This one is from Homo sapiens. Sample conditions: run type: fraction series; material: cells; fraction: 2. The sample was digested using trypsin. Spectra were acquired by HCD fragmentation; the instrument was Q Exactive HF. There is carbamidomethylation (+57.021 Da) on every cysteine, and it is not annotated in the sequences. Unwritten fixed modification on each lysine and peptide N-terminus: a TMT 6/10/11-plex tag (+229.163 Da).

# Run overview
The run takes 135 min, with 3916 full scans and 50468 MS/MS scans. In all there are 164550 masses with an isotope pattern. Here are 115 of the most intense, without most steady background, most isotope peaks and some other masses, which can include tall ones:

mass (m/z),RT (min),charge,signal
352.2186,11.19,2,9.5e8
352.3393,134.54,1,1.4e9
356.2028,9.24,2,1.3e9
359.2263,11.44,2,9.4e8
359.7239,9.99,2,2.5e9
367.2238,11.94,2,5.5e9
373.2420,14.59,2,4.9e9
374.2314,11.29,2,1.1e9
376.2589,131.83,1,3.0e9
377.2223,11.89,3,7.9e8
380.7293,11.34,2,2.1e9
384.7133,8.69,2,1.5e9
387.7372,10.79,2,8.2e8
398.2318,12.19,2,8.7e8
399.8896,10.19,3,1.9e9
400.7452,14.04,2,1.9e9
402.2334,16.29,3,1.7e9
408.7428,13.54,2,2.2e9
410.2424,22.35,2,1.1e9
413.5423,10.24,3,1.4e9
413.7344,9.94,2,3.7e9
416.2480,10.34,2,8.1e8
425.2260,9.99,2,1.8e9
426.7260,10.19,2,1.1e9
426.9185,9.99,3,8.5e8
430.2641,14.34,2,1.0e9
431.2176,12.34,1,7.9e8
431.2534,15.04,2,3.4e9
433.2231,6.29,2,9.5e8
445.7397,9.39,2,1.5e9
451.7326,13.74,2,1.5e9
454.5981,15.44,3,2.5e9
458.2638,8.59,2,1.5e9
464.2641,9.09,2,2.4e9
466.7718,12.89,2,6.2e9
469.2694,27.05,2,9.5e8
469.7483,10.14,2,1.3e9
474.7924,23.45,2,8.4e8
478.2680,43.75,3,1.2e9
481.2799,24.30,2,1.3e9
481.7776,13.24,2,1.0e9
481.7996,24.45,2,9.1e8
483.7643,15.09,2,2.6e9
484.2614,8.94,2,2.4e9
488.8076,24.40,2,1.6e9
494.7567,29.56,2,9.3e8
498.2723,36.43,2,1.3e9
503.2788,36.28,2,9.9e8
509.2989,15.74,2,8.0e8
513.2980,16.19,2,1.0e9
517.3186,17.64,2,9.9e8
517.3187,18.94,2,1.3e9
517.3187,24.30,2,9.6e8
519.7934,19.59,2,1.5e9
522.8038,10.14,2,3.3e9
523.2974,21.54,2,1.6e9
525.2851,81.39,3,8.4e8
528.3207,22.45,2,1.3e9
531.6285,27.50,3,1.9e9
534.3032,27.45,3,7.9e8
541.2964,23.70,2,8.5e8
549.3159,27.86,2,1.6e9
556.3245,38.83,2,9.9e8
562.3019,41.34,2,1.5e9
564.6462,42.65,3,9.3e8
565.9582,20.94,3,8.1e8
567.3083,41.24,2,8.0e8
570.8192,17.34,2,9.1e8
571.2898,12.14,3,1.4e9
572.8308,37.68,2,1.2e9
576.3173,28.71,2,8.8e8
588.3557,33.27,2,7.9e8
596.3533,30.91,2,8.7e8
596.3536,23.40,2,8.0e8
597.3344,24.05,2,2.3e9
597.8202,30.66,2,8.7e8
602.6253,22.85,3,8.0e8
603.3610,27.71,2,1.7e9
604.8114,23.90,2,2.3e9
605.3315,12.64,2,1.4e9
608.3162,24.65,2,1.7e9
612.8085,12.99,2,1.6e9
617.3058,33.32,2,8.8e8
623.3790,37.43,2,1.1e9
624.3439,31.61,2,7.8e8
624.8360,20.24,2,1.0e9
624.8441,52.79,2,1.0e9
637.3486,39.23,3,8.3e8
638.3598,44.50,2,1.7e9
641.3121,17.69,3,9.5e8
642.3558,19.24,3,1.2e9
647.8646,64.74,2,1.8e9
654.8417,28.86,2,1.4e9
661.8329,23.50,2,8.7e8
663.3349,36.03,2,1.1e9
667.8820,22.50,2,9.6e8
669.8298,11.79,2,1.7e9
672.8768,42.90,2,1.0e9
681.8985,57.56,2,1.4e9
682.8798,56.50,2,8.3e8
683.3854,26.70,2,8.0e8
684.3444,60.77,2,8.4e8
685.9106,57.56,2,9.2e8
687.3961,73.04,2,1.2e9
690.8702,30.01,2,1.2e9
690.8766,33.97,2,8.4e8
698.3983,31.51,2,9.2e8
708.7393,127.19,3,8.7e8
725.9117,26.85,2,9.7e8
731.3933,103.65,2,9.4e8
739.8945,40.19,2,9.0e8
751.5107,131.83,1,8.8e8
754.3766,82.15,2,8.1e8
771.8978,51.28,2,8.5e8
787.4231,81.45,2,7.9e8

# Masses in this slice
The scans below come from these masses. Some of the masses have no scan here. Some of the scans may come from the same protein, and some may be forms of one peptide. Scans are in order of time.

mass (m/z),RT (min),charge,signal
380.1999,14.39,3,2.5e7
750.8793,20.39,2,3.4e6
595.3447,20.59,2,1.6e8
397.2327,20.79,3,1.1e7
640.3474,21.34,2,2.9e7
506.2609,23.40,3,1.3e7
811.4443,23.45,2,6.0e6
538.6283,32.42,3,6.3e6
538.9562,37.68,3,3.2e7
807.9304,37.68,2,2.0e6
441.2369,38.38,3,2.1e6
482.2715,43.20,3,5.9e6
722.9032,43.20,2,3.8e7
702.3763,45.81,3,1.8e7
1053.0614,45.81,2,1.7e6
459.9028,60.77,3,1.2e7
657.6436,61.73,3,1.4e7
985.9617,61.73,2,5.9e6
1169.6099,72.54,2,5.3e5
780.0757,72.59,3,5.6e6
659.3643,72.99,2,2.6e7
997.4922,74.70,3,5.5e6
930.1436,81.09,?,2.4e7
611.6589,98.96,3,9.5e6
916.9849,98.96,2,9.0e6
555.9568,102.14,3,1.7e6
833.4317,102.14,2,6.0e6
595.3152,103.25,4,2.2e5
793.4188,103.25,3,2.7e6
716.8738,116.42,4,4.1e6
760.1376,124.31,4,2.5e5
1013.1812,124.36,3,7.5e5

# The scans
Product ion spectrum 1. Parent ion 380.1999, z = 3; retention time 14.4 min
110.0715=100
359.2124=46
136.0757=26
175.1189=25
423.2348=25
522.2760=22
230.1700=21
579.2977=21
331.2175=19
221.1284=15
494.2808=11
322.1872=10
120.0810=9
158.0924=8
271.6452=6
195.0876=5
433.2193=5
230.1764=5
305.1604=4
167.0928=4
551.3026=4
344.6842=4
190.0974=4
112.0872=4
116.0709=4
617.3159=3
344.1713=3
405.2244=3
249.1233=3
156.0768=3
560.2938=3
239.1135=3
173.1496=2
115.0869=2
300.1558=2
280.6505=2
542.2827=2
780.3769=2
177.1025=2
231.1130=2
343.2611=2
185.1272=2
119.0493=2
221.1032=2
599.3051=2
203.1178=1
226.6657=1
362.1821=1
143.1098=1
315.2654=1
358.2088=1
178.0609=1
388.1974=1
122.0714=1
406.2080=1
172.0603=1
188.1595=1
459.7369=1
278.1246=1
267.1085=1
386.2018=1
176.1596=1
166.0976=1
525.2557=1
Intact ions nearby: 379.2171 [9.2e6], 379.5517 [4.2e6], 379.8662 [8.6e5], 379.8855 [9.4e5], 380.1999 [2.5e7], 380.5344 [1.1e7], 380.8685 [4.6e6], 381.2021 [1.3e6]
Peak identities: y1 175.1189, y2 322.1872, y3 423.2348, y4 560.2938, y4++ 280.6505, y5 617.3159, y6 780.3769, b1 359.2124, b2 522.2760, b3 579.2977, y1-NH3 158.0924, y2-NH3 305.1604, y3-H2O 405.2244, y3-NH3 406.2080, y3-H2O++ 203.1178, y4-H2O 542.2827, y4-H2O++ 271.6452, y5-H2O 599.3051, y5-H2O++ 300.1558, a1 331.2175, a2 494.2808, a3 551.3026, int(GH-CO) 167.0928, int(GH) 195.0876, int(HT-H2O) 221.1032, int(TF-CO) 221.1284, int(TF-H2O) 231.1130, int(HT) 239.1135, int(TF) 249.1233, immonium H 110.0715, immonium R-NH3 112.0872, immonium F 120.0810, immonium Y 136.0757, cleaved tag 230.1700
Putative peptide: EYGHTFR (99%)
Protein: Small ribosomal subunit protein mS39 (PTCD3, Q96EY7)

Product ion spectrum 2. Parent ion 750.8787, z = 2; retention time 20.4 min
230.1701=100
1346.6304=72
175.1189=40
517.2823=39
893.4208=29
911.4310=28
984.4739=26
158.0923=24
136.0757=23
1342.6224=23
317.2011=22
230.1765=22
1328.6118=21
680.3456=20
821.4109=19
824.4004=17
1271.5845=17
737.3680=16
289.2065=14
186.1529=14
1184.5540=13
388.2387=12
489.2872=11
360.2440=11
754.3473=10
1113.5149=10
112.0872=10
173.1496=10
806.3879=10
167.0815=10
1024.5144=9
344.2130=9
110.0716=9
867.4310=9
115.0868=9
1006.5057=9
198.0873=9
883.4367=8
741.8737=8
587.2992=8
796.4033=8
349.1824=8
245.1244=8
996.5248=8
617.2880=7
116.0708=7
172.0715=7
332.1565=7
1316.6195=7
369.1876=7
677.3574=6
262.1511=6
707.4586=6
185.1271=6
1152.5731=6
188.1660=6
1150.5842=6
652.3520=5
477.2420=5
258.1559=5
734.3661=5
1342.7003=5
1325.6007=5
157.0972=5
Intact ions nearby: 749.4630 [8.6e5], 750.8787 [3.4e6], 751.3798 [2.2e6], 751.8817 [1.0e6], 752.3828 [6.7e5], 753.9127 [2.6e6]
Peak identities: y1 175.1189, y2 262.1511, y3 349.1824, y4 477.2420, y6 677.3574, y8 821.4109, y9 984.4739, y10 1113.5149, y11 1184.5540, b1 317.2011, b2 388.2387, b3 517.2823, b4 680.3456, b5 737.3680, b6 824.4004, b7 911.4310, b8 1024.5144, b9 1152.5731, y1-NH3 158.0923, y2-NH3 245.1244, y3-NH3 332.1565, b6-H2O 806.3879, b7-H2O 893.4208, b8-H2O 1006.5057, a1 289.2065, a2 360.2440, a3 489.2872, a4 652.3520, a6 796.4033, a7 883.4367, a8 996.5248, parent-H2O++ 741.8737, immonium R-NH3 112.0872, immonium Y 136.0757, cleaved tag 230.1701
Putative peptide: SAEYGSSLQSSR (99%)
Protein: Keratin, type II cytoskeletal 80 (KRT80, Q6KB66) (or a close relative), a common contaminant

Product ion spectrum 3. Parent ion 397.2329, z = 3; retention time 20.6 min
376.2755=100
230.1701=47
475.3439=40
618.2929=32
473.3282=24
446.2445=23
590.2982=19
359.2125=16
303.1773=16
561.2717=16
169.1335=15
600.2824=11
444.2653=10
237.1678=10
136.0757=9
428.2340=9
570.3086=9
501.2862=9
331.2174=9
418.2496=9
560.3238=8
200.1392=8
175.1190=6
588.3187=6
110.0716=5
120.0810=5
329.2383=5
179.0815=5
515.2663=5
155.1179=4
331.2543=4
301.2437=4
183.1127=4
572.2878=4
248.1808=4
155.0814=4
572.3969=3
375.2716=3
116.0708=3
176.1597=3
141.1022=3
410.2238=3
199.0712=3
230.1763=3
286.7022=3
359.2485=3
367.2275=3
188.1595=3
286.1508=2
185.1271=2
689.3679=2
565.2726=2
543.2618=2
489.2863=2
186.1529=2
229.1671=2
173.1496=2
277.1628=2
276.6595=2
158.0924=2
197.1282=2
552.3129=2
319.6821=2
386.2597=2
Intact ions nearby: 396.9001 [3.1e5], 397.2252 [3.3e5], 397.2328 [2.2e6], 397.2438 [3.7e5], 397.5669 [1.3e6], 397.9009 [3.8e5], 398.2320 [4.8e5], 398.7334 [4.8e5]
Peak identities: y1 376.2755, y2 473.3282, y2++ 237.1678, b1 329.2383, b2 444.2653, b3 501.2862, b4 588.3187, y1-NH3 359.2485, b4-H2O 570.3086, a1 301.2437, a4 560.3238, cleaved tag 230.1701
Putative peptide: VDGSEPK (95%)
Protein: Lysine--tRNA ligase (KARS1, Q15046)

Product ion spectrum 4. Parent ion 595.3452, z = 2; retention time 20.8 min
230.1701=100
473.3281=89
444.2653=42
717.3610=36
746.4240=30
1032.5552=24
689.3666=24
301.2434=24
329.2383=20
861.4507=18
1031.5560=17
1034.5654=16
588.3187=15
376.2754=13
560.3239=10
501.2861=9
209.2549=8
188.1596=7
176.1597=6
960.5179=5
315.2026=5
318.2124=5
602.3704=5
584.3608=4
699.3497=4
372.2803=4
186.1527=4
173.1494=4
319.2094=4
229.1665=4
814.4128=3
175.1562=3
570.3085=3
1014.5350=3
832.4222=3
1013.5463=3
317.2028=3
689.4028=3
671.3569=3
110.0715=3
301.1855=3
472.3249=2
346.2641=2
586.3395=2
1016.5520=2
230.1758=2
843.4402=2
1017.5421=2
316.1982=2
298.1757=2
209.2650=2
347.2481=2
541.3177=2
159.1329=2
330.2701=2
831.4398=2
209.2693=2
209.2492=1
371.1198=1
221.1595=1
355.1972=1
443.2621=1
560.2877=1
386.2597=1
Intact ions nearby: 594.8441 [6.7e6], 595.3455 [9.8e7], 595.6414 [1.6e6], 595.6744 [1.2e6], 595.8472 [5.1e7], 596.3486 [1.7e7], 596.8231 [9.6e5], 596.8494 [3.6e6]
Same neutral mass as scan 3, in a different charge state and at about the same time. The peaks in common include scan 3's b1, b2, b3, b4, y1 and y2.
Peak identities: y1 376.2754, y2 473.3281, y3 602.3704, y4 689.4028, y5 746.4240, y6 861.4507, b1 329.2383, b2 444.2653, b3 501.2861, b4 588.3187, b5 717.3610, b6 814.4128, y3-H2O 584.3608, y6-H2O 843.4402, b4-H2O 570.3085, b5-H2O 699.3497, a1 301.2434, a4 560.3239, a5 689.3666, parent-H2O++ 586.3395, cleaved tag 230.1701
Putative peptide: VDGSEPK (99%)
Protein: Lysine--tRNA ligase (KARS1, Q15046)

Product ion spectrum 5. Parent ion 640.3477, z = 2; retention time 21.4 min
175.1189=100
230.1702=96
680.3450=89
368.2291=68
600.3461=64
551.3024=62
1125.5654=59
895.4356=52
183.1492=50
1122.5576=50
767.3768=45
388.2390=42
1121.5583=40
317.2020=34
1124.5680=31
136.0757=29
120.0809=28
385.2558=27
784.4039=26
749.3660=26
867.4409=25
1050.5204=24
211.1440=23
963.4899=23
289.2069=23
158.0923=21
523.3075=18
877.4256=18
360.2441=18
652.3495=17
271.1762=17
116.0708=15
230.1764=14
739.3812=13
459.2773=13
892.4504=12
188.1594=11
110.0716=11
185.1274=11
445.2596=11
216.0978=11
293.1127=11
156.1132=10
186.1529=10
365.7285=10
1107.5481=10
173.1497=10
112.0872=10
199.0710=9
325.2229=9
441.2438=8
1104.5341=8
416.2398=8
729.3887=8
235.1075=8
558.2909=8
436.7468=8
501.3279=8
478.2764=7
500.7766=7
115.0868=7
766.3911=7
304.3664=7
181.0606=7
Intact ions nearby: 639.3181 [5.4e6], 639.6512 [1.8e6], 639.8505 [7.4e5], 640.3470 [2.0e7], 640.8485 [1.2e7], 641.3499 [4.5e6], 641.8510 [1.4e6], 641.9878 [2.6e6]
Peak identities: y1 175.1189, y3 385.2558, y5 600.3461, y6 729.3887, y7 892.4504, y8 963.4899, b1 317.2020, b2 388.2390, b3 551.3024, b4 680.3450, b5 767.3768, b6 895.4356, y1-NH3 158.0923, y2-NH3 271.1762, y3-NH3 368.2291, b5-H2O 749.3660, b6-H2O 877.4256, a1 289.2069, a2 360.2441, a3 523.3075, a4 652.3495, a5 739.3812, a6 867.4409, int(PI-CO) 183.1492, int(PI) 211.1440, int(SQ) 216.0978, int(AY) 235.1075, int(YE) 293.1127, immonium R-NH3 112.0872, immonium Y 136.0757, cleaved tag 230.1702
Putative peptide: SAYESQPIR (99%)
Protein: Small ribosomal subunit protein mS39 (PTCD3, Q96EY7)

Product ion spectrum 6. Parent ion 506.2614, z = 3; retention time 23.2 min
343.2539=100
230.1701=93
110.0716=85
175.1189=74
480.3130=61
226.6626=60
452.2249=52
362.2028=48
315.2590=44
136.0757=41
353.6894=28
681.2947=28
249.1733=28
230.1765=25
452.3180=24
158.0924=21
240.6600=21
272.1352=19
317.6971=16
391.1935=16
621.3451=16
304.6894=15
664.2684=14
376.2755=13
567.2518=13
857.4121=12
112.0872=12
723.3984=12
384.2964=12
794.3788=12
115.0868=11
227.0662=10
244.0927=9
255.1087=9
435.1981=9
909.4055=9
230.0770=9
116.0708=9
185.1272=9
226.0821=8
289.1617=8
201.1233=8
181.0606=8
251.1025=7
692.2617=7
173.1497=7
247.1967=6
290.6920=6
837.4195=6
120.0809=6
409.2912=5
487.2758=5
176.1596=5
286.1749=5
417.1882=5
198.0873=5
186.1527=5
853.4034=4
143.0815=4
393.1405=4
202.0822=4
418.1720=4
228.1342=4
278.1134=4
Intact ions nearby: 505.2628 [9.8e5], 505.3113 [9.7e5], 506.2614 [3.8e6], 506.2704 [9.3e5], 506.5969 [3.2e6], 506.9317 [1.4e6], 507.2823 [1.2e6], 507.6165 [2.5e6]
Peak identities: y1 175.1189, y2 289.1617, y3 452.2249, y4 567.2518, y5 681.2947, y6 794.3788, y7 909.4055, b1 343.2539, b2 480.3130, b2++ 240.6600, b3++ 304.6894, b4 723.3984, b4++ 362.2028, y1-NH3 158.0924, y2-NH3 272.1352, y3-NH3 435.1981, y5-NH3 664.2684, b4-NH3++ 353.6894, a1 315.2590, a2 452.3180, int(ND-CO) 202.0822, int(IN) 228.1342, int(ND) 230.0770, int(QD) 244.0927, int(YN) 278.1134, int(NDY) 393.1405, immonium H 110.0716, immonium R-NH3 112.0872, immonium Y 136.0757, cleaved tag 230.1701
Putative peptide: LHQDINDYNR (99%)
Protein: E3 ubiquitin-protein ligase RNF170 (RNF170, Q96K19)

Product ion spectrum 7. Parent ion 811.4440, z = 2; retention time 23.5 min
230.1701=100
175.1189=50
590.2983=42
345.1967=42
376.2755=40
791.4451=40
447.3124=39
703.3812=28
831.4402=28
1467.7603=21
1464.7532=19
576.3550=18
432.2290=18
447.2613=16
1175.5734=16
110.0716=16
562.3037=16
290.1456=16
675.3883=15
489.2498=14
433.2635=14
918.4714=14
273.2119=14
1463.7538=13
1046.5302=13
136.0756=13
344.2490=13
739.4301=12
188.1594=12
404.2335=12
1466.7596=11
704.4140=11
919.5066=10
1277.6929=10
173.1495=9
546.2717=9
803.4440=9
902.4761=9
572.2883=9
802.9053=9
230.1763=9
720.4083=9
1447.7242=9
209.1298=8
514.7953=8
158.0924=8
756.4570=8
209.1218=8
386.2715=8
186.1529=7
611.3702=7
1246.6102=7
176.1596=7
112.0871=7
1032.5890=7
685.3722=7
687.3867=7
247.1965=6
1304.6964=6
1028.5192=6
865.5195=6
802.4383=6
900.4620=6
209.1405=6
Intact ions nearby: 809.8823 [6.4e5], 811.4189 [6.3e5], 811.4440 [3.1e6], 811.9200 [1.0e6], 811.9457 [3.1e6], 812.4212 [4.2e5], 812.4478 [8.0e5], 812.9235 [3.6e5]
Peak identities: y1 376.2755, y2 447.3124, y3 576.3550, y4 704.4140, y5 791.4451, y6 919.5066, y7 1032.5890, y10 1277.6929, b1 345.1967, b2 432.2290, b3 489.2498, b4 590.2983, b5 703.3812, b6 831.4402, b7 918.4714, b8 1046.5302, b9 1175.5734, b10 1246.6102, y4-NH3 687.3867, y6-NH3 902.4761, b4-H2O 572.2883, b5-H2O 685.3722, b7-H2O 900.4620, b8-H2O 1028.5192, a2 404.2335, a4 562.3037, a5 675.3883, a6 803.4440, parent-H2O++ 802.4383, cleaved tag 230.1701
Putative peptide: DSGTLQSQEAK (99%)
Protein: WASH complex subunit 2A (WASHC2A, Q641Q2) (or a close relative)

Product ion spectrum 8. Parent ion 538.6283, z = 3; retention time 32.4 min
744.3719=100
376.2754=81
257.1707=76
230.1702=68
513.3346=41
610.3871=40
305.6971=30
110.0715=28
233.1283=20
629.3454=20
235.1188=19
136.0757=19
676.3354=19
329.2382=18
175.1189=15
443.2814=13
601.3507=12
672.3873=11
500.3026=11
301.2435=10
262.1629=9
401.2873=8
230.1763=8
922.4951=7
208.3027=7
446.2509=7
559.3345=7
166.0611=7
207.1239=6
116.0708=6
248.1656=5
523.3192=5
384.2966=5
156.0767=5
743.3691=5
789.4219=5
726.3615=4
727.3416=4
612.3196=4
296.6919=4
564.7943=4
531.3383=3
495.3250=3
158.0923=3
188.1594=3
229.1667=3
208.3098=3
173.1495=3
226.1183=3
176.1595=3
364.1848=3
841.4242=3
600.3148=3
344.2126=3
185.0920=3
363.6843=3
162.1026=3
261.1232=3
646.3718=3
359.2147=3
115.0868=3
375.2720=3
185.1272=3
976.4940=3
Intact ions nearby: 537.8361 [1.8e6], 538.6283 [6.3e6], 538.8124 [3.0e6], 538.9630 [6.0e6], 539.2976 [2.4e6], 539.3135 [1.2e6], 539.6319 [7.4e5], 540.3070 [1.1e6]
Peak identities: y1 376.2754, y2 513.3346, y2++ 257.1707, y3 610.3871, y3++ 305.6971, b1 329.2382, b2 443.2814, b3 500.3026, b4 629.3454, b5 744.3719, b6 841.4242, y2-H2O 495.3250, b4-NH3 612.3196, b5-H2O 726.3615, b5-NH3 727.3416, a1 301.2435, a4 601.3507, int(PH-CO) 207.1239, int(PY-CO) 233.1283, int(PH) 235.1188, int(PY) 261.1232, immonium H 110.0715, immonium Y 136.0757, cleaved tag 230.1702
Putative peptide: VNGEDPYPHK (99%)
Protein: Lysine--tRNA ligase (KARS1, Q15046)

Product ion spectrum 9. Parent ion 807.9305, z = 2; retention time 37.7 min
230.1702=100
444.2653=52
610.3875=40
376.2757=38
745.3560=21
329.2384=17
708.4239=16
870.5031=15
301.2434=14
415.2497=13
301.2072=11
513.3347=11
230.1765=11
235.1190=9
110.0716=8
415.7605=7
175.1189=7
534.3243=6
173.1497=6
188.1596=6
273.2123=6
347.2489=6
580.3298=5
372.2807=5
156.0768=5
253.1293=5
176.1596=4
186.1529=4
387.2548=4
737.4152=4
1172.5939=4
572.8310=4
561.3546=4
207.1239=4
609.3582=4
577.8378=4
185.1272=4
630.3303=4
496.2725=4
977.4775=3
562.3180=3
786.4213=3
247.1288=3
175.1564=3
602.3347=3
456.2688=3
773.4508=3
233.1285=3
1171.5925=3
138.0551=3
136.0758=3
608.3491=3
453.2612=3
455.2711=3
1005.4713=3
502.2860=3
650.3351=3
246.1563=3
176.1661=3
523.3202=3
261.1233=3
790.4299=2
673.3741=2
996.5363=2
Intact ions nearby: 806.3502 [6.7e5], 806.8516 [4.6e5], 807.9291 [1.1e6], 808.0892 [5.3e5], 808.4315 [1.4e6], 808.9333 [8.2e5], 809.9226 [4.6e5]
Against scan 8, this peptide measures about 0.98 Da heavier. Shared peaks include scan 8's b1, y1, y2 and y3. Moved by the same mass: scan 8's b2 to 444.2653, b4 to 630.3303, b5 to 745.3560.
Peak identities: y1 376.2757, y2 513.3347, y3 610.3875, y4 773.4508, y5 870.5031, y8 1171.5925, b1 329.2384, b2 444.2653, b4 630.3303, b5 745.3560, b7 1005.4713, a1 301.2434, a4 602.3347, a7 977.4775, int(PH-CO) 207.1239, int(PY-CO) 233.1285, int(PH) 235.1190, int(PY) 261.1233, immonium H 110.0716, immonium Y 136.0758, cleaved tag 230.1702, y8 isotope 1172.5939
Putative peptide: VN(deam)GEDPYPHK (99%)
Protein: Lysine--tRNA ligase (KARS1, Q15046)

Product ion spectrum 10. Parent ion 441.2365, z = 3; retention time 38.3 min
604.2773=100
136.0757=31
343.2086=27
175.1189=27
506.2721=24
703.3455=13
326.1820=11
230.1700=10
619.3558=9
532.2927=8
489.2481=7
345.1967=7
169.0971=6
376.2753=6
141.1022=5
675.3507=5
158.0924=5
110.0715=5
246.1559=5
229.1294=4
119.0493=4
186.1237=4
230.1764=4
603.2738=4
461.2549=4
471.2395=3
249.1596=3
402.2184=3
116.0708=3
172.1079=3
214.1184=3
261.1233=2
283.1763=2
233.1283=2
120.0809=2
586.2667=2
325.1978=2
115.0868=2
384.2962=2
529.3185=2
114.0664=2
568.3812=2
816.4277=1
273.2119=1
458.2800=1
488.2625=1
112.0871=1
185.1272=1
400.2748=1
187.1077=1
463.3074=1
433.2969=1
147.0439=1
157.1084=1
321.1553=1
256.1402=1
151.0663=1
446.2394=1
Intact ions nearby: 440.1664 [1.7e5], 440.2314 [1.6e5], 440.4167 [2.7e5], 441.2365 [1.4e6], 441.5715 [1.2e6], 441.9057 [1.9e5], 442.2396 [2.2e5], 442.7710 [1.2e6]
Peak identities: y1 175.1189, y2 246.1559, y3 343.2086, y3++ 172.1079, y4 506.2721, y5 619.3558, b1 345.1967, b2 402.2184, b3 489.2481, b4 604.2773, b5 703.3455, b6 816.4277, y1-H2O 157.1084, y1-NH3 158.0924, y2-NH3 229.1294, y3-H2O 325.1978, y3-NH3 326.1820, y4-H2O 488.2625, b3-H2O 471.2395, b4-H2O 586.2667, a3 461.2549, a5 675.3507, int(PA-CO) 141.1022, int(PA) 169.0971, int(YP-CO) 233.1283, int(YP) 261.1233, immonium R-NH3 112.0871, immonium Y 136.0757, cleaved tag 230.1700
Putative peptide: DGSDVIYPAR (99%)
Protein: DnaJ homolog subfamily B member 1 (DNAJB1, P25685)

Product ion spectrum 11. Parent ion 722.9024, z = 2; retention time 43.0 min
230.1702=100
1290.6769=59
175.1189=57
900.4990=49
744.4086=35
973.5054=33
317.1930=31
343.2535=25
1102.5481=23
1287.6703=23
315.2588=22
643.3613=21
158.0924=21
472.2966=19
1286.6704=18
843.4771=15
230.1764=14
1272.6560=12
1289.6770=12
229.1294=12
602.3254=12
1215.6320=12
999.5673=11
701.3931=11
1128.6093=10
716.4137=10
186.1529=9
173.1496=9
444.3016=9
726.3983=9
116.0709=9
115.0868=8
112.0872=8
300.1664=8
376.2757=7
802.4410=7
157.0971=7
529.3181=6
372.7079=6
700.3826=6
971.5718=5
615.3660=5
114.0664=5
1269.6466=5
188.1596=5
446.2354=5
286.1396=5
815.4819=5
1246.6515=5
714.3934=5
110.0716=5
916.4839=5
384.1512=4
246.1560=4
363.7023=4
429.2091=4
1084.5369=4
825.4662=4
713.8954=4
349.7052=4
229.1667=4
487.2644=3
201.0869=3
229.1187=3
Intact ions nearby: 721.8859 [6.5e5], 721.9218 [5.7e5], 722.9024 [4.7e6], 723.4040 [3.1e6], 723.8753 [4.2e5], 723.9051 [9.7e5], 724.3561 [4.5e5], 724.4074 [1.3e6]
Peak identities: y1 175.1189, y2 246.1560, y3 317.1930, y4 446.2354, y6 602.3254, y7 701.3931, y8 802.4410, y9 916.4839, y10 973.5054, y11 1102.5481, b1 343.2535, b2 472.2966, b3 529.3181, b4 643.3613, b5 744.4086, b6 843.4771, b7 900.4990, b8 999.5673, b9 1128.6093, y1-NH3 158.0924, y2-NH3 229.1294, y3-NH3 300.1664, y4-NH3 429.2091, y11-H2O 1084.5369, b5-H2O 726.3983, b6-H2O 825.4662, a1 315.2588, a2 444.3016, a4 615.3660, a5 716.4137, a6 815.4819, a8 971.5718, parent-H2O++ 713.8954, parent-NH3++ 714.3934, int(VG) 157.0971, int(EA) 201.0869, int(VE) 229.1187, int(GVE) 286.1396, immonium R-NH3 112.0872, cleaved tag 230.1702
Putative peptide: LEGNTVGVEAAR (99%)
Protein: Ran GTPase-activating protein 1 (RANGAP1, P46060)

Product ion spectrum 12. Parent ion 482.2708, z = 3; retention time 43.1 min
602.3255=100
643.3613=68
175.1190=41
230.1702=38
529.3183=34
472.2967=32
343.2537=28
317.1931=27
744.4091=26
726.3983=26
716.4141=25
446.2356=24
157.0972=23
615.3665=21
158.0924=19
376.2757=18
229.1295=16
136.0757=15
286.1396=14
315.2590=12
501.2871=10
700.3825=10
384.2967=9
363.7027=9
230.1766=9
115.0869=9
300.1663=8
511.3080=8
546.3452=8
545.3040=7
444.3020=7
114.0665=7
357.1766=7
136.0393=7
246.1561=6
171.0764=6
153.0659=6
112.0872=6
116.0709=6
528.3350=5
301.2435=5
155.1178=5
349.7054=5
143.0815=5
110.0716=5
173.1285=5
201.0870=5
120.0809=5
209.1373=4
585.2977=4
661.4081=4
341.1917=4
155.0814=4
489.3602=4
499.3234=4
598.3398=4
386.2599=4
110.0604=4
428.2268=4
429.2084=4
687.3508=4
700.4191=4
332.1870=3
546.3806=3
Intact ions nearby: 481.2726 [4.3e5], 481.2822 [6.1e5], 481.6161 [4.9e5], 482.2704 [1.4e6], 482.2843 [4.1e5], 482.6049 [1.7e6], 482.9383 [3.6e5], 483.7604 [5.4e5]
Same neutral mass as scan 11, in a different charge state and at about the same time. Recurring here: scan 11's b3, b4, b5, y1, y2, y3, y4 and y6.
Peak identities: y1 175.1190, y2 246.1561, y3 317.1931, y4 446.2356, y5 545.3040, y6 602.3255, b1 343.2537, b2 472.2967, b3 529.3183, b4 643.3613, b5 744.4091, y1-NH3 158.0924, y2-NH3 229.1295, y3-NH3 300.1663, y4-H2O 428.2268, y4-NH3 429.2084, y6-NH3 585.2977, b3-H2O 511.3080, b5-H2O 726.3983, a1 315.2590, a2 444.3020, a4 615.3665, a5 716.4141, int(AA-CO) 115.0869, int(AA) 143.0815, int(VG) 157.0972, int(EA) 201.0870, int(GVE) 286.1396, int(GVEA) 357.1766, immonium R-NH3 112.0872, cleaved tag 230.1702
Putative peptide: LEGNTVGVEAAR (99%)
Protein: Ran GTPase-activating protein 1 (RANGAP1, P46060)

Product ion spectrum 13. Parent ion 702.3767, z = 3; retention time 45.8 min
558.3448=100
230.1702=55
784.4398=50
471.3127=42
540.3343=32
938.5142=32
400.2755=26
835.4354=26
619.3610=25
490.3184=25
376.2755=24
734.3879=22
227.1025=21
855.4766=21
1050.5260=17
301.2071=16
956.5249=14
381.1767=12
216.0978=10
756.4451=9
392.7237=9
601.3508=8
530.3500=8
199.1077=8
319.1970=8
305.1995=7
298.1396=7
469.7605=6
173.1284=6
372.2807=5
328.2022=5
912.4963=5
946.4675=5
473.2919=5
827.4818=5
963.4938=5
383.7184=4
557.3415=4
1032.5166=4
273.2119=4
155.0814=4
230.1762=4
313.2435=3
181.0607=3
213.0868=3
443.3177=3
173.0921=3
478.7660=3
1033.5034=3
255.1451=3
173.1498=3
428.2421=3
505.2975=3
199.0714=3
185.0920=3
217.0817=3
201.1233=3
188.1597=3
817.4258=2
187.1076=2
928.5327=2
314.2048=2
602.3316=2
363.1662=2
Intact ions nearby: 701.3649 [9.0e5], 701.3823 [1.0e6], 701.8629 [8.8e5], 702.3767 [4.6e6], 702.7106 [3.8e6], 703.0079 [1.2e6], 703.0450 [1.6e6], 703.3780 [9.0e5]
Peak identities: y1 376.2755, y2 490.3184, y3 619.3610, y4 734.3879, y5 835.4354, y6 963.4938, y7 1050.5260, b1 301.2071, b2 400.2755, b3 471.3127, b4 558.3448, b6 784.4398, b7 855.4766, b8 956.5249, y2-NH3 473.2919, y3-H2O 601.3508, y3-NH3 602.3316, y5-H2O 817.4258, y6-NH3 946.4675, y7-H2O 1032.5166, y7-NH3 1033.5034, b4-H2O 540.3343, b8-H2O 938.5142, a1 273.2119, a2 372.2807, a3 443.3177, a4 530.3500, a6 756.4451, a7 827.4818, a8 928.5327, int(AT-H2O) 155.0814, int(AT) 173.0921, int(TV-CO) 173.1284, int(SP) 185.0920, int(VS) 187.1076, int(TD-H2O) 199.0714, int(PE-CO) 199.1077, int(TV) 201.1233, int(SQ) 216.0978, int(TD) 217.0817, int(PE) 227.1025, int(PEA) 298.1396, cleaved tag 230.1702
Putative peptide: AVASPEATVSQTDENK (99%)
Protein: WASH complex subunit 2A (WASHC2A, Q641Q2) (or a close relative)

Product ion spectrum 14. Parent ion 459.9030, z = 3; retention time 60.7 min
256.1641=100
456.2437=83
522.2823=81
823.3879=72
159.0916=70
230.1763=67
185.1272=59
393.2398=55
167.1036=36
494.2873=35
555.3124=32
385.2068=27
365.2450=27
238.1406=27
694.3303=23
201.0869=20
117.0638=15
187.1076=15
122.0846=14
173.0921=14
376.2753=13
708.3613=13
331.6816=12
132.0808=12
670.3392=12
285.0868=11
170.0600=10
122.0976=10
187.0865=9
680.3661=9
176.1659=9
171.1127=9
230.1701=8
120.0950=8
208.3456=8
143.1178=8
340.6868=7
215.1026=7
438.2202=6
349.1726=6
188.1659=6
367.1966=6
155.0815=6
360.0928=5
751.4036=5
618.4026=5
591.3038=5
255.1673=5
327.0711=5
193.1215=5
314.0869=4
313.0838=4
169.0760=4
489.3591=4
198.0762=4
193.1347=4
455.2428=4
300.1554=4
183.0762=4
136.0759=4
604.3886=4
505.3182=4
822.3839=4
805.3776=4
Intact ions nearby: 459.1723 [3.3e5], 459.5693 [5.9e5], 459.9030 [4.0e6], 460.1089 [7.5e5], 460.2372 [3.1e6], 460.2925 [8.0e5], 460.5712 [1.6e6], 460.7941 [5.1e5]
Peak identities: none
Putative peptide: unidentified

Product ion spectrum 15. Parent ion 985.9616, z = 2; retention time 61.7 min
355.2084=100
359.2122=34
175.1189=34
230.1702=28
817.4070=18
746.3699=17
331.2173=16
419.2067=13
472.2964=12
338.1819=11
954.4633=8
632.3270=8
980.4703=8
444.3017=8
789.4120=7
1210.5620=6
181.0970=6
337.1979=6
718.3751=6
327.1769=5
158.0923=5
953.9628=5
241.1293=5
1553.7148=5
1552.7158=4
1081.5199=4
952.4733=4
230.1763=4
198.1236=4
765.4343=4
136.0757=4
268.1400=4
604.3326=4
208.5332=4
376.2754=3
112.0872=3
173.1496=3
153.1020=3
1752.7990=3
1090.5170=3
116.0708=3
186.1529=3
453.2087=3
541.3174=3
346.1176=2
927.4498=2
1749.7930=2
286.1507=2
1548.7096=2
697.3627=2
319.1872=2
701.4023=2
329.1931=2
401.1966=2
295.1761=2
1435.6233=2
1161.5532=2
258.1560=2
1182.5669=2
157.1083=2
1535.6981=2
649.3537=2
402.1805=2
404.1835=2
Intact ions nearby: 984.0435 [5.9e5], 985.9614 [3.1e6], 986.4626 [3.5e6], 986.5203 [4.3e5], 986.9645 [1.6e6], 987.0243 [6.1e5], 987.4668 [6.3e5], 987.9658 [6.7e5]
Peak identities: y1 175.1189, y3 419.2067, b1 359.2122, b2 472.2964, b3 632.3270, b4 746.3699, b5 817.4070, b6 980.4703, b7 1081.5199, b8 1210.5620, b11 1552.7158, y1-H2O 157.1083, y1-NH3 158.0923, y2-CH4SO 258.1560, y3-CH4SO 355.2084, y3-H2O 401.1966, y3-NH3 402.1805, y6-CH4SO 697.3627, y8-CH4SO 927.4498, y9-CH4SO 1090.5170, y10-CH4SO 1161.5532, y12-CH4SO 1435.6233, y13-CH4SO 1548.7096, b11-NH3 1535.6981, a1 331.2173, a2 444.3017, a3 604.3326, a4 718.3751, a5 789.4120, a6 952.4733, a8 1182.5669, parent-CH4SO++ 953.9628, int(CNA) 346.1176, immonium R-NH3 112.0872, immonium Y 136.0757, cleaved tag 230.1702, parent-CH4SO++ isotope 954.4633, b11 isotope 1553.7148
Putative peptide: EICNAYTELNDPM(ox)R (99%)
Protein: Lysine--tRNA ligase (KARS1, Q15046)

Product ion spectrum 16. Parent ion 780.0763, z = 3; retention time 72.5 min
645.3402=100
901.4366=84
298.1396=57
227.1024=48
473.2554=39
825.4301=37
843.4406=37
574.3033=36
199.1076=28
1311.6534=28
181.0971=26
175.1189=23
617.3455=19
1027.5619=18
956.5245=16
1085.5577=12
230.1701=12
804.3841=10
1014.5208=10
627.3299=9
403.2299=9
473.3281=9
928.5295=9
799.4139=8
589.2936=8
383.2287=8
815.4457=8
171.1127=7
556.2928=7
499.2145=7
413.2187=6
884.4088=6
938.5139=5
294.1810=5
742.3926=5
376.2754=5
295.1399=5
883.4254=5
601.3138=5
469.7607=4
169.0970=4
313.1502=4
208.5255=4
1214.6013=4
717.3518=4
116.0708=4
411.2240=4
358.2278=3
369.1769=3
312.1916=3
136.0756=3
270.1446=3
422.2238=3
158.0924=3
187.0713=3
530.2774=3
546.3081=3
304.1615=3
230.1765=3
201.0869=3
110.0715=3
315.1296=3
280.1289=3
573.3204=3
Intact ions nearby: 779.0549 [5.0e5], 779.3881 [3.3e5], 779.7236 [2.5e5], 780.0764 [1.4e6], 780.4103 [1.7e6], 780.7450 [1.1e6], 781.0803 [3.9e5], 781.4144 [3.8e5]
Peak identities: y1 175.1189, y2 304.1615, y3 403.2299, y5 589.2936, y6 717.3518, y7 804.3841, y8 901.4366, y9 1014.5208, y10 1085.5577, y11 1214.6013, y12 1311.6534, b2 358.2278, b3 473.2554, b4 574.3033, b5 645.3402, b6 742.3926, b7 843.4406, b8 956.5245, b9 1027.5619, y1-NH3 158.0924, y8-H2O 883.4254, y8-NH3 884.4088, b4-H2O 556.2928, b5-H2O 627.3299, b7-H2O 825.4301, b8-H2O 938.5139, a4 546.3081, a5 617.3455, a7 815.4457, a8 928.5295, int(AP) 169.0970, int(PT-CO) 171.1127, int(PT-H2O) 181.0971, int(AD) 187.0713, int(PT) 199.1076, int(EA) 201.0869, int(PE) 227.1024, int(TAP) 270.1446, int(APE-H2O) 280.1289, int(PTL-H2O) 294.1810, int(PSQ-H2O) 295.1399, int(APE) 298.1396, int(PTL) 312.1916, int(PSQ) 313.1502, int(QGE) 315.1296, int(APEA) 369.1769, int(APTL) 383.2287, int(LAPE) 411.2240, int(PSQGE) 499.2145, cleaved tag 230.1701
Putative peptide: GADTAPTLAPEALPSQGEVER (99%)
Protein: Proline-, glutamic acid- and leucine-rich protein 1 (PELP1, Q8IZL8)

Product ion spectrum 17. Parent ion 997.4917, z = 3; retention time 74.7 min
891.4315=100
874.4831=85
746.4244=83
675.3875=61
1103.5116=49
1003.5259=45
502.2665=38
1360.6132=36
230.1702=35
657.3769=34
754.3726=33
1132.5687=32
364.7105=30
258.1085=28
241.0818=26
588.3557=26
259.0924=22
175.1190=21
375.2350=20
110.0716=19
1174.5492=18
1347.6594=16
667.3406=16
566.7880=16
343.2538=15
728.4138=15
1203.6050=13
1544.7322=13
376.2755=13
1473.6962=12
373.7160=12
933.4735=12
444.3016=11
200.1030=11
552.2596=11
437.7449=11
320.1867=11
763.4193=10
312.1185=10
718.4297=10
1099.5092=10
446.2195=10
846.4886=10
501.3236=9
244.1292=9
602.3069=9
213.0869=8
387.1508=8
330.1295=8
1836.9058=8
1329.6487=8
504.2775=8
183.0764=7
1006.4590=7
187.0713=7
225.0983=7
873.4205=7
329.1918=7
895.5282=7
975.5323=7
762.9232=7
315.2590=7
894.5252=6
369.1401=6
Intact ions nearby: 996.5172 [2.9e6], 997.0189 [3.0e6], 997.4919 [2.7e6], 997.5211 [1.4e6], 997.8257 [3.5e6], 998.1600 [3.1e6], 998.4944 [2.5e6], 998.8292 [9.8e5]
Peak identities: y1 175.1190, y3 375.2350, y4 504.2775, y5 667.3406, y6 754.3726, y7 891.4315, y7++ 446.2195, y8 1006.4590, y9 1103.5116, y9++ 552.2596, y10 1174.5492, y12 1360.6132, y13 1473.6962, y14 1544.7322, b1 343.2538, b2 444.3016, b3 501.3236, b4 588.3557, b5 675.3875, b6 746.4244, b7 874.4831, b8 1003.5259, b9 1132.5687, b10 1203.6050, b12 1347.6594, y4-NH3++ 244.1292, y7-H2O 873.4205, b5-H2O 657.3769, b6-H2O 728.4138, b12-H2O 1329.6487, a1 315.2590, a6 718.4297, a7 846.4886, a8 975.5323, int(GE) 187.0713, int(AQ) 200.1030, int(PD) 213.0869, int(HS) 225.0983, int(EE-H2O) 241.0818, int(QE) 258.1085, int(EE) 259.0924, int(EEA-H2O) 312.1185, int(EEA) 330.1295, int(QEE-H2O) 369.1401, int(QEE) 387.1508, immonium H 110.0716, cleaved tag 230.1702
Putative peptide: LTGSSAQEEASGVALGEAPDHSYESLR (99%)
Protein: Delta(3,5)-Delta(2,4)-dienoyl-CoA isomerase, mitochondrial (ECH1, Q13011)

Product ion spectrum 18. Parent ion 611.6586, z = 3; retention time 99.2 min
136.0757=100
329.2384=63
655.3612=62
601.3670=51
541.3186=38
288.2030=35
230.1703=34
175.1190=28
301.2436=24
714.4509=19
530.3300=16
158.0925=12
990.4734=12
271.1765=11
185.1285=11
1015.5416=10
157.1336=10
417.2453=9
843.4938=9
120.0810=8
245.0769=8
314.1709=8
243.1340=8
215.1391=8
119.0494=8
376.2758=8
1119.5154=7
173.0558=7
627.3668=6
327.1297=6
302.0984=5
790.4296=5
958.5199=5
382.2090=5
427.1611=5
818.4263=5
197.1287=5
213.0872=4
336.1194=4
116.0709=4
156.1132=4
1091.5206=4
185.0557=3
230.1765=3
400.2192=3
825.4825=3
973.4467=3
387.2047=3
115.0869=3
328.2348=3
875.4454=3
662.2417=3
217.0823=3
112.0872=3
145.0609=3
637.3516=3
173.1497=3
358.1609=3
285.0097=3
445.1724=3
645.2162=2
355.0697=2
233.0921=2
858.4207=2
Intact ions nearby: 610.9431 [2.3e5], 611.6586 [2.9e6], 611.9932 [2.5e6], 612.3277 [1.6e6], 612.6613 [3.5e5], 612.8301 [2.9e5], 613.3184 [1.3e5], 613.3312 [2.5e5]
Peak identities: y1 175.1190, y2 288.2030, y3 417.2453, y4 530.3300, y5 601.3670, y6 714.4509, y7 843.4938, y8 958.5199, y9 1015.5416, b1 329.2384, b3 541.3186, b4 655.3612, b5 818.4263, b6 875.4454, b7 990.4734, b8 1119.5154, y1-NH3 158.0925, y2-NH3 271.1765, y3-NH3 400.2192, y7-H2O 825.4825, b4-H2O 637.3516, b6-NH3 858.4207, b7-NH3 973.4467, a1 301.2436, a4 627.3668, a5 790.4296, a8 1091.5206, int(GD-CO) 145.0609, int(IA-CO) 157.1336, int(GD) 173.0558, int(IA) 185.1285, int(PD) 213.0872, int(EI-CO) 215.1391, int(DE-CO) 217.0823, int(EI) 243.1340, int(DE) 245.0769, int(GDE) 302.0984, int(EIA) 314.1709, int(PDN) 327.1297, int(YGD) 336.1194, int(DEI) 358.1609, int(PDNYGD) 662.2417, immonium R-NH3 112.0872, immonium Y 136.0757, cleaved tag 230.1703
Putative peptide: VPDNYGDEIAIELR (99%)
Protein: Regulator of nonsense transcripts 1 (UPF1, Q92900)

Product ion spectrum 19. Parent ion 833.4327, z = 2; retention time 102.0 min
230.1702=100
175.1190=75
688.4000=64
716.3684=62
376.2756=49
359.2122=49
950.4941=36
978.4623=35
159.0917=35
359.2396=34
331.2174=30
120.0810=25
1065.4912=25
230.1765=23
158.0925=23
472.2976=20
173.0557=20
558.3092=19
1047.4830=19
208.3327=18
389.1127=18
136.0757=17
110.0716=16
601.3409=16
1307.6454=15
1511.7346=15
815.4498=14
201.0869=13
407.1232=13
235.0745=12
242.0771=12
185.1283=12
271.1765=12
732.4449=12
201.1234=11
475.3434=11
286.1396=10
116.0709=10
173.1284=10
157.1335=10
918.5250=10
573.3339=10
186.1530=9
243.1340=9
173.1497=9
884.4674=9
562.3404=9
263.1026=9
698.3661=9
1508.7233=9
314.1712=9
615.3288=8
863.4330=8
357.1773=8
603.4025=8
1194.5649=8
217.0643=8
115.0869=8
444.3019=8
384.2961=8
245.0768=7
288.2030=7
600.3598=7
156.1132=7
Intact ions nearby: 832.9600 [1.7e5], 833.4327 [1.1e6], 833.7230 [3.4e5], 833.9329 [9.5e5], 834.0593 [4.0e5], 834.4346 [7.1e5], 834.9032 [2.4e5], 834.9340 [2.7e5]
Peak identities: y1 175.1190, y2 288.2030, y3 359.2396, y6 688.4000, y8 950.4941, y10 1194.5649, b1 359.2122, b2 472.2976, b3 601.3409, b4 716.3684, b5 863.4330, b6 978.4623, b7 1065.4912, y1-NH3 158.0925, y2-NH3 271.1765, b7-H2O 1047.4830, a1 331.2174, a2 444.3019, int(AL-CO) 157.1335, int(SL-CO) 173.1284, int(AL) 185.1283, int(EA) 201.0869, int(SL) 201.1234, int(IE) 243.1340, int(ED) 245.0768, int(DF) 263.1026, int(LEA) 314.1712, immonium F 120.0810, cleaved tag 230.1702
Putative peptide: EIEDFDSLEALR (99%)
Protein: Ran GTPase-activating protein 1 (RANGAP1, P46060)

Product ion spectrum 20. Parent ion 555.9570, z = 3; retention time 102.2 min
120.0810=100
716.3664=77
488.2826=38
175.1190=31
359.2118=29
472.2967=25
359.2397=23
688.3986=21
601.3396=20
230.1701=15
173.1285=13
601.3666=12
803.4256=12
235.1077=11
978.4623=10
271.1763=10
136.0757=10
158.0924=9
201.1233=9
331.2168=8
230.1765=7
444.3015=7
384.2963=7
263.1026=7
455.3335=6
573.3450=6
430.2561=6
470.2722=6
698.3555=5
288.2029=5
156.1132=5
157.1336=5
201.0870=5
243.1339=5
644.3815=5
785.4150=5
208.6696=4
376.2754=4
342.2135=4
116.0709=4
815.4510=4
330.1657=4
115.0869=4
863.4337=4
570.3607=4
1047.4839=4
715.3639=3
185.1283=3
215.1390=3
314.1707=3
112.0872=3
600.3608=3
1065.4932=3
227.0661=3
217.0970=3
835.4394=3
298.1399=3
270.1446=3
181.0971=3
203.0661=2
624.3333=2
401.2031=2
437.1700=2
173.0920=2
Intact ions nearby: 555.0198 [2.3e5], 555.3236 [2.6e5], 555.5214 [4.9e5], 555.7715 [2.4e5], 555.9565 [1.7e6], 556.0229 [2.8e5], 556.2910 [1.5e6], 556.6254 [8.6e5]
Same neutral mass as scan 19, at another charge and at about the same time. Shared peaks include scan 19's b4, b5, b6, b7, y1, y2, y3 and y6.
Peak identities: y1 175.1190, y2 288.2029, y3 359.2397, y4 488.2826, y5 601.3666, y6 688.3986, y7 803.4256, b1 359.2118, b2 472.2967, b3 601.3396, b4 716.3664, b5 863.4337, b6 978.4623, b7 1065.4932, y1-NH3 158.0924, y2-NH3 271.1763, y3-NH3 342.2135, y4-H2O 470.2722, y7-H2O 785.4150, b4-H2O 698.3555, b7-H2O 1047.4839, a1 331.2168, a2 444.3015, a3 573.3450, a5 835.4394, int(AL-CO) 157.1336, int(EA-CO) 173.0920, int(SL-CO) 173.1285, int(AL) 185.1283, int(EA) 201.0870, int(SL) 201.1233, int(DS) 203.0661, int(IE-CO) 215.1390, int(DF-CO) 235.1077, int(IE) 243.1339, int(DF) 263.1026, int(LEA) 314.1707, int(SLE) 330.1657, int(SLEA) 401.2031, immonium R-NH3 112.0872, immonium F 120.0810, cleaved tag 230.1701
Putative peptide: EIEDFDSLEALR (99%)
Protein: Ran GTPase-activating protein 1 (RANGAP1, P46060)

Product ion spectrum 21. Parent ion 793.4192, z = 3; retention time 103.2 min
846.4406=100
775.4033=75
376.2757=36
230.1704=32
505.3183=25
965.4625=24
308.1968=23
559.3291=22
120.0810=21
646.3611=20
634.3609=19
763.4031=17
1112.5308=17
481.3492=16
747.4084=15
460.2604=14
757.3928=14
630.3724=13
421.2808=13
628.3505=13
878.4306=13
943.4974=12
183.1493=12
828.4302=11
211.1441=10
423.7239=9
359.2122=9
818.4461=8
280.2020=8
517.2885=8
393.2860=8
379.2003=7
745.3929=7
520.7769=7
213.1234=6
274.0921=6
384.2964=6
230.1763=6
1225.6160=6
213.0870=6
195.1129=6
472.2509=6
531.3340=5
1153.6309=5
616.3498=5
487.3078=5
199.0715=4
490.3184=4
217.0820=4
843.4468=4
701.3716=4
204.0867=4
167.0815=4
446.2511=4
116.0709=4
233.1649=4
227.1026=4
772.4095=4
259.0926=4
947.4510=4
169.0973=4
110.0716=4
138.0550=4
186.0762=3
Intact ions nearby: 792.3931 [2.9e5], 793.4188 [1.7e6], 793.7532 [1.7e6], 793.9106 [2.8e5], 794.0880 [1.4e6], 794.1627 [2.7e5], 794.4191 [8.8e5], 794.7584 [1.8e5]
Peak identities: y1 376.2757, y2 505.3183, y3 634.3609, y4 763.4031, y5 878.4306, y6 965.4625, y7 1112.5308, y8 1225.6160, b1 359.2122, b2 460.2604, b3 559.3291, b4 646.3611, b5 775.4033, b6 846.4406, b7 943.4974, b9 1153.6309, y2-H2O 487.3078, y3-H2O 616.3498, y4-H2O 745.3929, y6-H2O 947.4510, b4-H2O 628.3505, b5-H2O 757.3928, b6-H2O 828.4302, a3 531.3340, a5 747.4084, a6 818.4461, int(AP) 169.0973, int(PL-CO) 183.1493, int(PP) 195.1129, int(SE-H2O) 199.0715, int(PL) 211.1441, int(SE) 217.0820, int(EE) 259.0926, int(PPL) 308.1968, int(PPLL) 421.2808, immonium F 120.0810, cleaved tag 230.1704
Putative peptide: ETVSEAPPLLFSDEEEK (99%)
Protein: WASH complex subunit 2A (WASHC2A, Q641Q2) (or a close relative)

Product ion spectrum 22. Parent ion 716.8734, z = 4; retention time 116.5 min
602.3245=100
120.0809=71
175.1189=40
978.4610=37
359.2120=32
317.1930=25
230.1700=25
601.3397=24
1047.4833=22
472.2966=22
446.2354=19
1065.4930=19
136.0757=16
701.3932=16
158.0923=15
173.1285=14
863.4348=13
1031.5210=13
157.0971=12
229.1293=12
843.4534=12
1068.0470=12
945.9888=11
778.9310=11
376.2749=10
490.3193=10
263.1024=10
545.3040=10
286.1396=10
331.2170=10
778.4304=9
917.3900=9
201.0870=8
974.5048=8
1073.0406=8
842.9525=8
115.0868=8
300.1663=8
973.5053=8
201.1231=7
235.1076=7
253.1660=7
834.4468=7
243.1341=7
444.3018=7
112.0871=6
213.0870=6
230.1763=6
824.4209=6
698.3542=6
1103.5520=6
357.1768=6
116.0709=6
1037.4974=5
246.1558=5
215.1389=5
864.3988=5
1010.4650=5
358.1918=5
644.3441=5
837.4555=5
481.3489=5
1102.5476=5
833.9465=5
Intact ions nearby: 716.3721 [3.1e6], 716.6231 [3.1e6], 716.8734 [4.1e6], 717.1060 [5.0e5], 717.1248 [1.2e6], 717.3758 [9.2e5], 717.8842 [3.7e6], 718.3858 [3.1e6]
Peak identities: y1 175.1189, y2 246.1558, y3 317.1930, y4 446.2354, y5 545.3040, y6 602.3245, y7 701.3932, y10 973.5053, y11 1102.5476, y15++ 778.4304, y16++ 842.9525, b1 359.2120, b2 472.2966, b3 601.3397, b5 863.4348, b6 978.4610, b7 1065.4930, b12++ 824.4209, y1-NH3 158.0923, y2-NH3 229.1293, y3-NH3 300.1663, y16-H2O++ 833.9465, b4-H2O 698.3542, b7-H2O 1047.4833, a1 331.2170, a2 444.3018, a7 1037.4974, int(VG) 157.0971, int(SL-CO) 173.1285, int(EA) 201.0870, int(SL) 201.1231, int(IE-CO) 215.1389, int(DF-CO) 235.1076, int(IE) 243.1341, int(DF) 263.1024, int(GVE) 286.1396, int(GVEA) 357.1768, immonium R-NH3 112.0871, immonium F 120.0809, cleaved tag 230.1700, y15++ isotope 778.9310, y16-H2O++ isotope 834.4468, y16++ isotope 843.4534, y10 isotope 974.5048, y11 isotope 1103.5520
Putative peptide: EIEDFDSLEALRLEGNTVGVEAAR as its M+2 isotope (99%)
Protein: Ran GTPase-activating protein 1 (RANGAP1, P46060)

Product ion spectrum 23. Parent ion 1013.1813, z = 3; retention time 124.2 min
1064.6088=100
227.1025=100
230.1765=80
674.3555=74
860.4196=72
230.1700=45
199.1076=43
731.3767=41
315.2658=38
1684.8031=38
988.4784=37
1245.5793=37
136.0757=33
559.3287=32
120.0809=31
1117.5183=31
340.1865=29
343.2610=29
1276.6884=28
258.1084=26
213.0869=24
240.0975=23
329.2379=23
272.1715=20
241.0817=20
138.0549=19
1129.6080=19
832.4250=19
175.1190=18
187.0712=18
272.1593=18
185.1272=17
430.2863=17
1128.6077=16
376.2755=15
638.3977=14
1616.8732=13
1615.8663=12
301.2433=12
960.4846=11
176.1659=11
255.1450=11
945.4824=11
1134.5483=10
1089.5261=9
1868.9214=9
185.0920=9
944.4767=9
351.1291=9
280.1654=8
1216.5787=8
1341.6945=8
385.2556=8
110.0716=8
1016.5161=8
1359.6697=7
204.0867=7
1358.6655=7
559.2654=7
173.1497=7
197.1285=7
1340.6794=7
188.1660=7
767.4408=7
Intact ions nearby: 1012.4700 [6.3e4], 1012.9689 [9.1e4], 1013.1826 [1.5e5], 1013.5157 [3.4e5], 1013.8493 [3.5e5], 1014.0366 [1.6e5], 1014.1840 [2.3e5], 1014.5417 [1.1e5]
Peak identities: y1 175.1190, y2 272.1715, y3 385.2556, y10 1128.6077, y12 1340.6794, b1 329.2379, b2 430.2863, b3 559.3287, b4 674.3555, b5 731.3767, b6 860.4196, b7 988.4784, b8 1117.5183, b9 1245.5793, b10 1358.6655, y2-NH3 255.1450, y6-CH4SO 638.3977, y7-CH4SO 767.4408, y10-CH4SO 1064.6088, y12-CH4SO 1276.6884, y15-CH4SO 1615.8663, y18-H2O++ 1016.5161, a1 301.2433, a6 832.4250, a7 960.4846, a8 1089.5261, int(IPE) 340.1865, cleaved tag 230.1700, y10 isotope 1129.6080, y12 isotope 1341.6945, b10 isotope 1359.6697, y15-CH4SO isotope 1616.8732
Putative peptide: VTEDGEQEQIPELPDPSLEM(ox)GILPR (99%)
Protein: DNA polymerase alpha catalytic subunit (POLA1, P09884)

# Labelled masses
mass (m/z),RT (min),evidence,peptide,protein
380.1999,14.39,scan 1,EYGHTFR,PTCD3
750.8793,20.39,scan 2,SAEYGSSLQSSR,"KRT80 (or a close relative), a contaminant"
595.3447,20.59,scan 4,VDGSEPK,KARS1
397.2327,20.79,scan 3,VDGSEPK,KARS1
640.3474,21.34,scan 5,SAYESQPIR,PTCD3
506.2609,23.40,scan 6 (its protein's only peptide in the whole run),LHQDINDYNR,RNF170 (rests on one peptide)
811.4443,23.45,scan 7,DSGTLQSQEAK,WASHC2A (or a close relative)
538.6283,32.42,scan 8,VNGEDPYPHK,KARS1
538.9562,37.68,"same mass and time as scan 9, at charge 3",VN(deam)GEDPYPHK,KARS1
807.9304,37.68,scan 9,VN(deam)GEDPYPHK,KARS1
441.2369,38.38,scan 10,DGSDVIYPAR,DNAJB1
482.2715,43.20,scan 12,LEGNTVGVEAAR,RANGAP1
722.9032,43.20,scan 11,LEGNTVGVEAAR,RANGAP1
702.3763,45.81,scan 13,AVASPEATVSQTDENK,WASHC2A (or a close relative)
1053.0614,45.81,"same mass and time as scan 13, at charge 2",AVASPEATVSQTDENK,WASHC2A (or a close relative)
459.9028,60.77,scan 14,unknown,-
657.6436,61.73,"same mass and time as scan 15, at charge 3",EICNAYTELNDPM(ox)R,KARS1
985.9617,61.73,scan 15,EICNAYTELNDPM(ox)R,KARS1
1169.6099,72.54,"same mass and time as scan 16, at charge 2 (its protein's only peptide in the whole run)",GADTAPTLAPEALPSQGEVER,PELP1 (rests on one peptide)
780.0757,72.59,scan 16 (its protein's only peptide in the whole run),GADTAPTLAPEALPSQGEVER,PELP1 (rests on one peptide)
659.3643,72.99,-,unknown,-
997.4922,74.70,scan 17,LTGSSAQEEASGVALGEAPDHSYESLR,ECH1
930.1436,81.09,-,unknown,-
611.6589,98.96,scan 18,VPDNYGDEIAIELR,UPF1
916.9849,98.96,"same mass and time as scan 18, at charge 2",VPDNYGDEIAIELR,UPF1
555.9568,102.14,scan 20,EIEDFDSLEALR,RANGAP1
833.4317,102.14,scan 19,EIEDFDSLEALR,RANGAP1
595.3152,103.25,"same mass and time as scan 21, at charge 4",ETVSEAPPLLFSDEEEK,WASHC2A (or a close relative)
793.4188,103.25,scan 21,ETVSEAPPLLFSDEEEK,WASHC2A (or a close relative)
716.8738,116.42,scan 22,EIEDFDSLEALRLEGNTVGVEAAR as its M+2 isotope,RANGAP1
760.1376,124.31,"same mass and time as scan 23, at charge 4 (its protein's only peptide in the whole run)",VTEDGEQEQIPELPDPSLEM(ox)GILPR,POLA1 (rests on one peptide)
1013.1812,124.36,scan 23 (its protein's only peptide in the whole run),VTEDGEQEQIPELPDPSLEM(ox)GILPR,POLA1 (rests on one peptide)

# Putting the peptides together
- Scans 1 and 5: 2 peptides of Small ribosomal subunit protein mS39 (PTCD3, Q96EY7). These scans cover residues 518-524 and 557-565 of its 689 residues.
- Scans 3, 4, 8, 9 and 15: 3 peptides of Lysine--tRNA ligase (KARS1, Q15046). These scans cover residues 11-17, 89-98 and 494-507 of its 597 residues.
- Scans 7, 13 and 21: 3 peptides of WASH complex subunit 2A (WASHC2A, Q641Q2). These scans cover residues 495-510, 647-657 and 717-733 of its 1341 residues. Each could also come from a close relative.
- Scans 11, 12, 19, 20 and 22: 3 peptides of Ran GTPase-activating protein 1 (RANGAP1, P46060). These scans cover residues 44-67 of its 587 residues.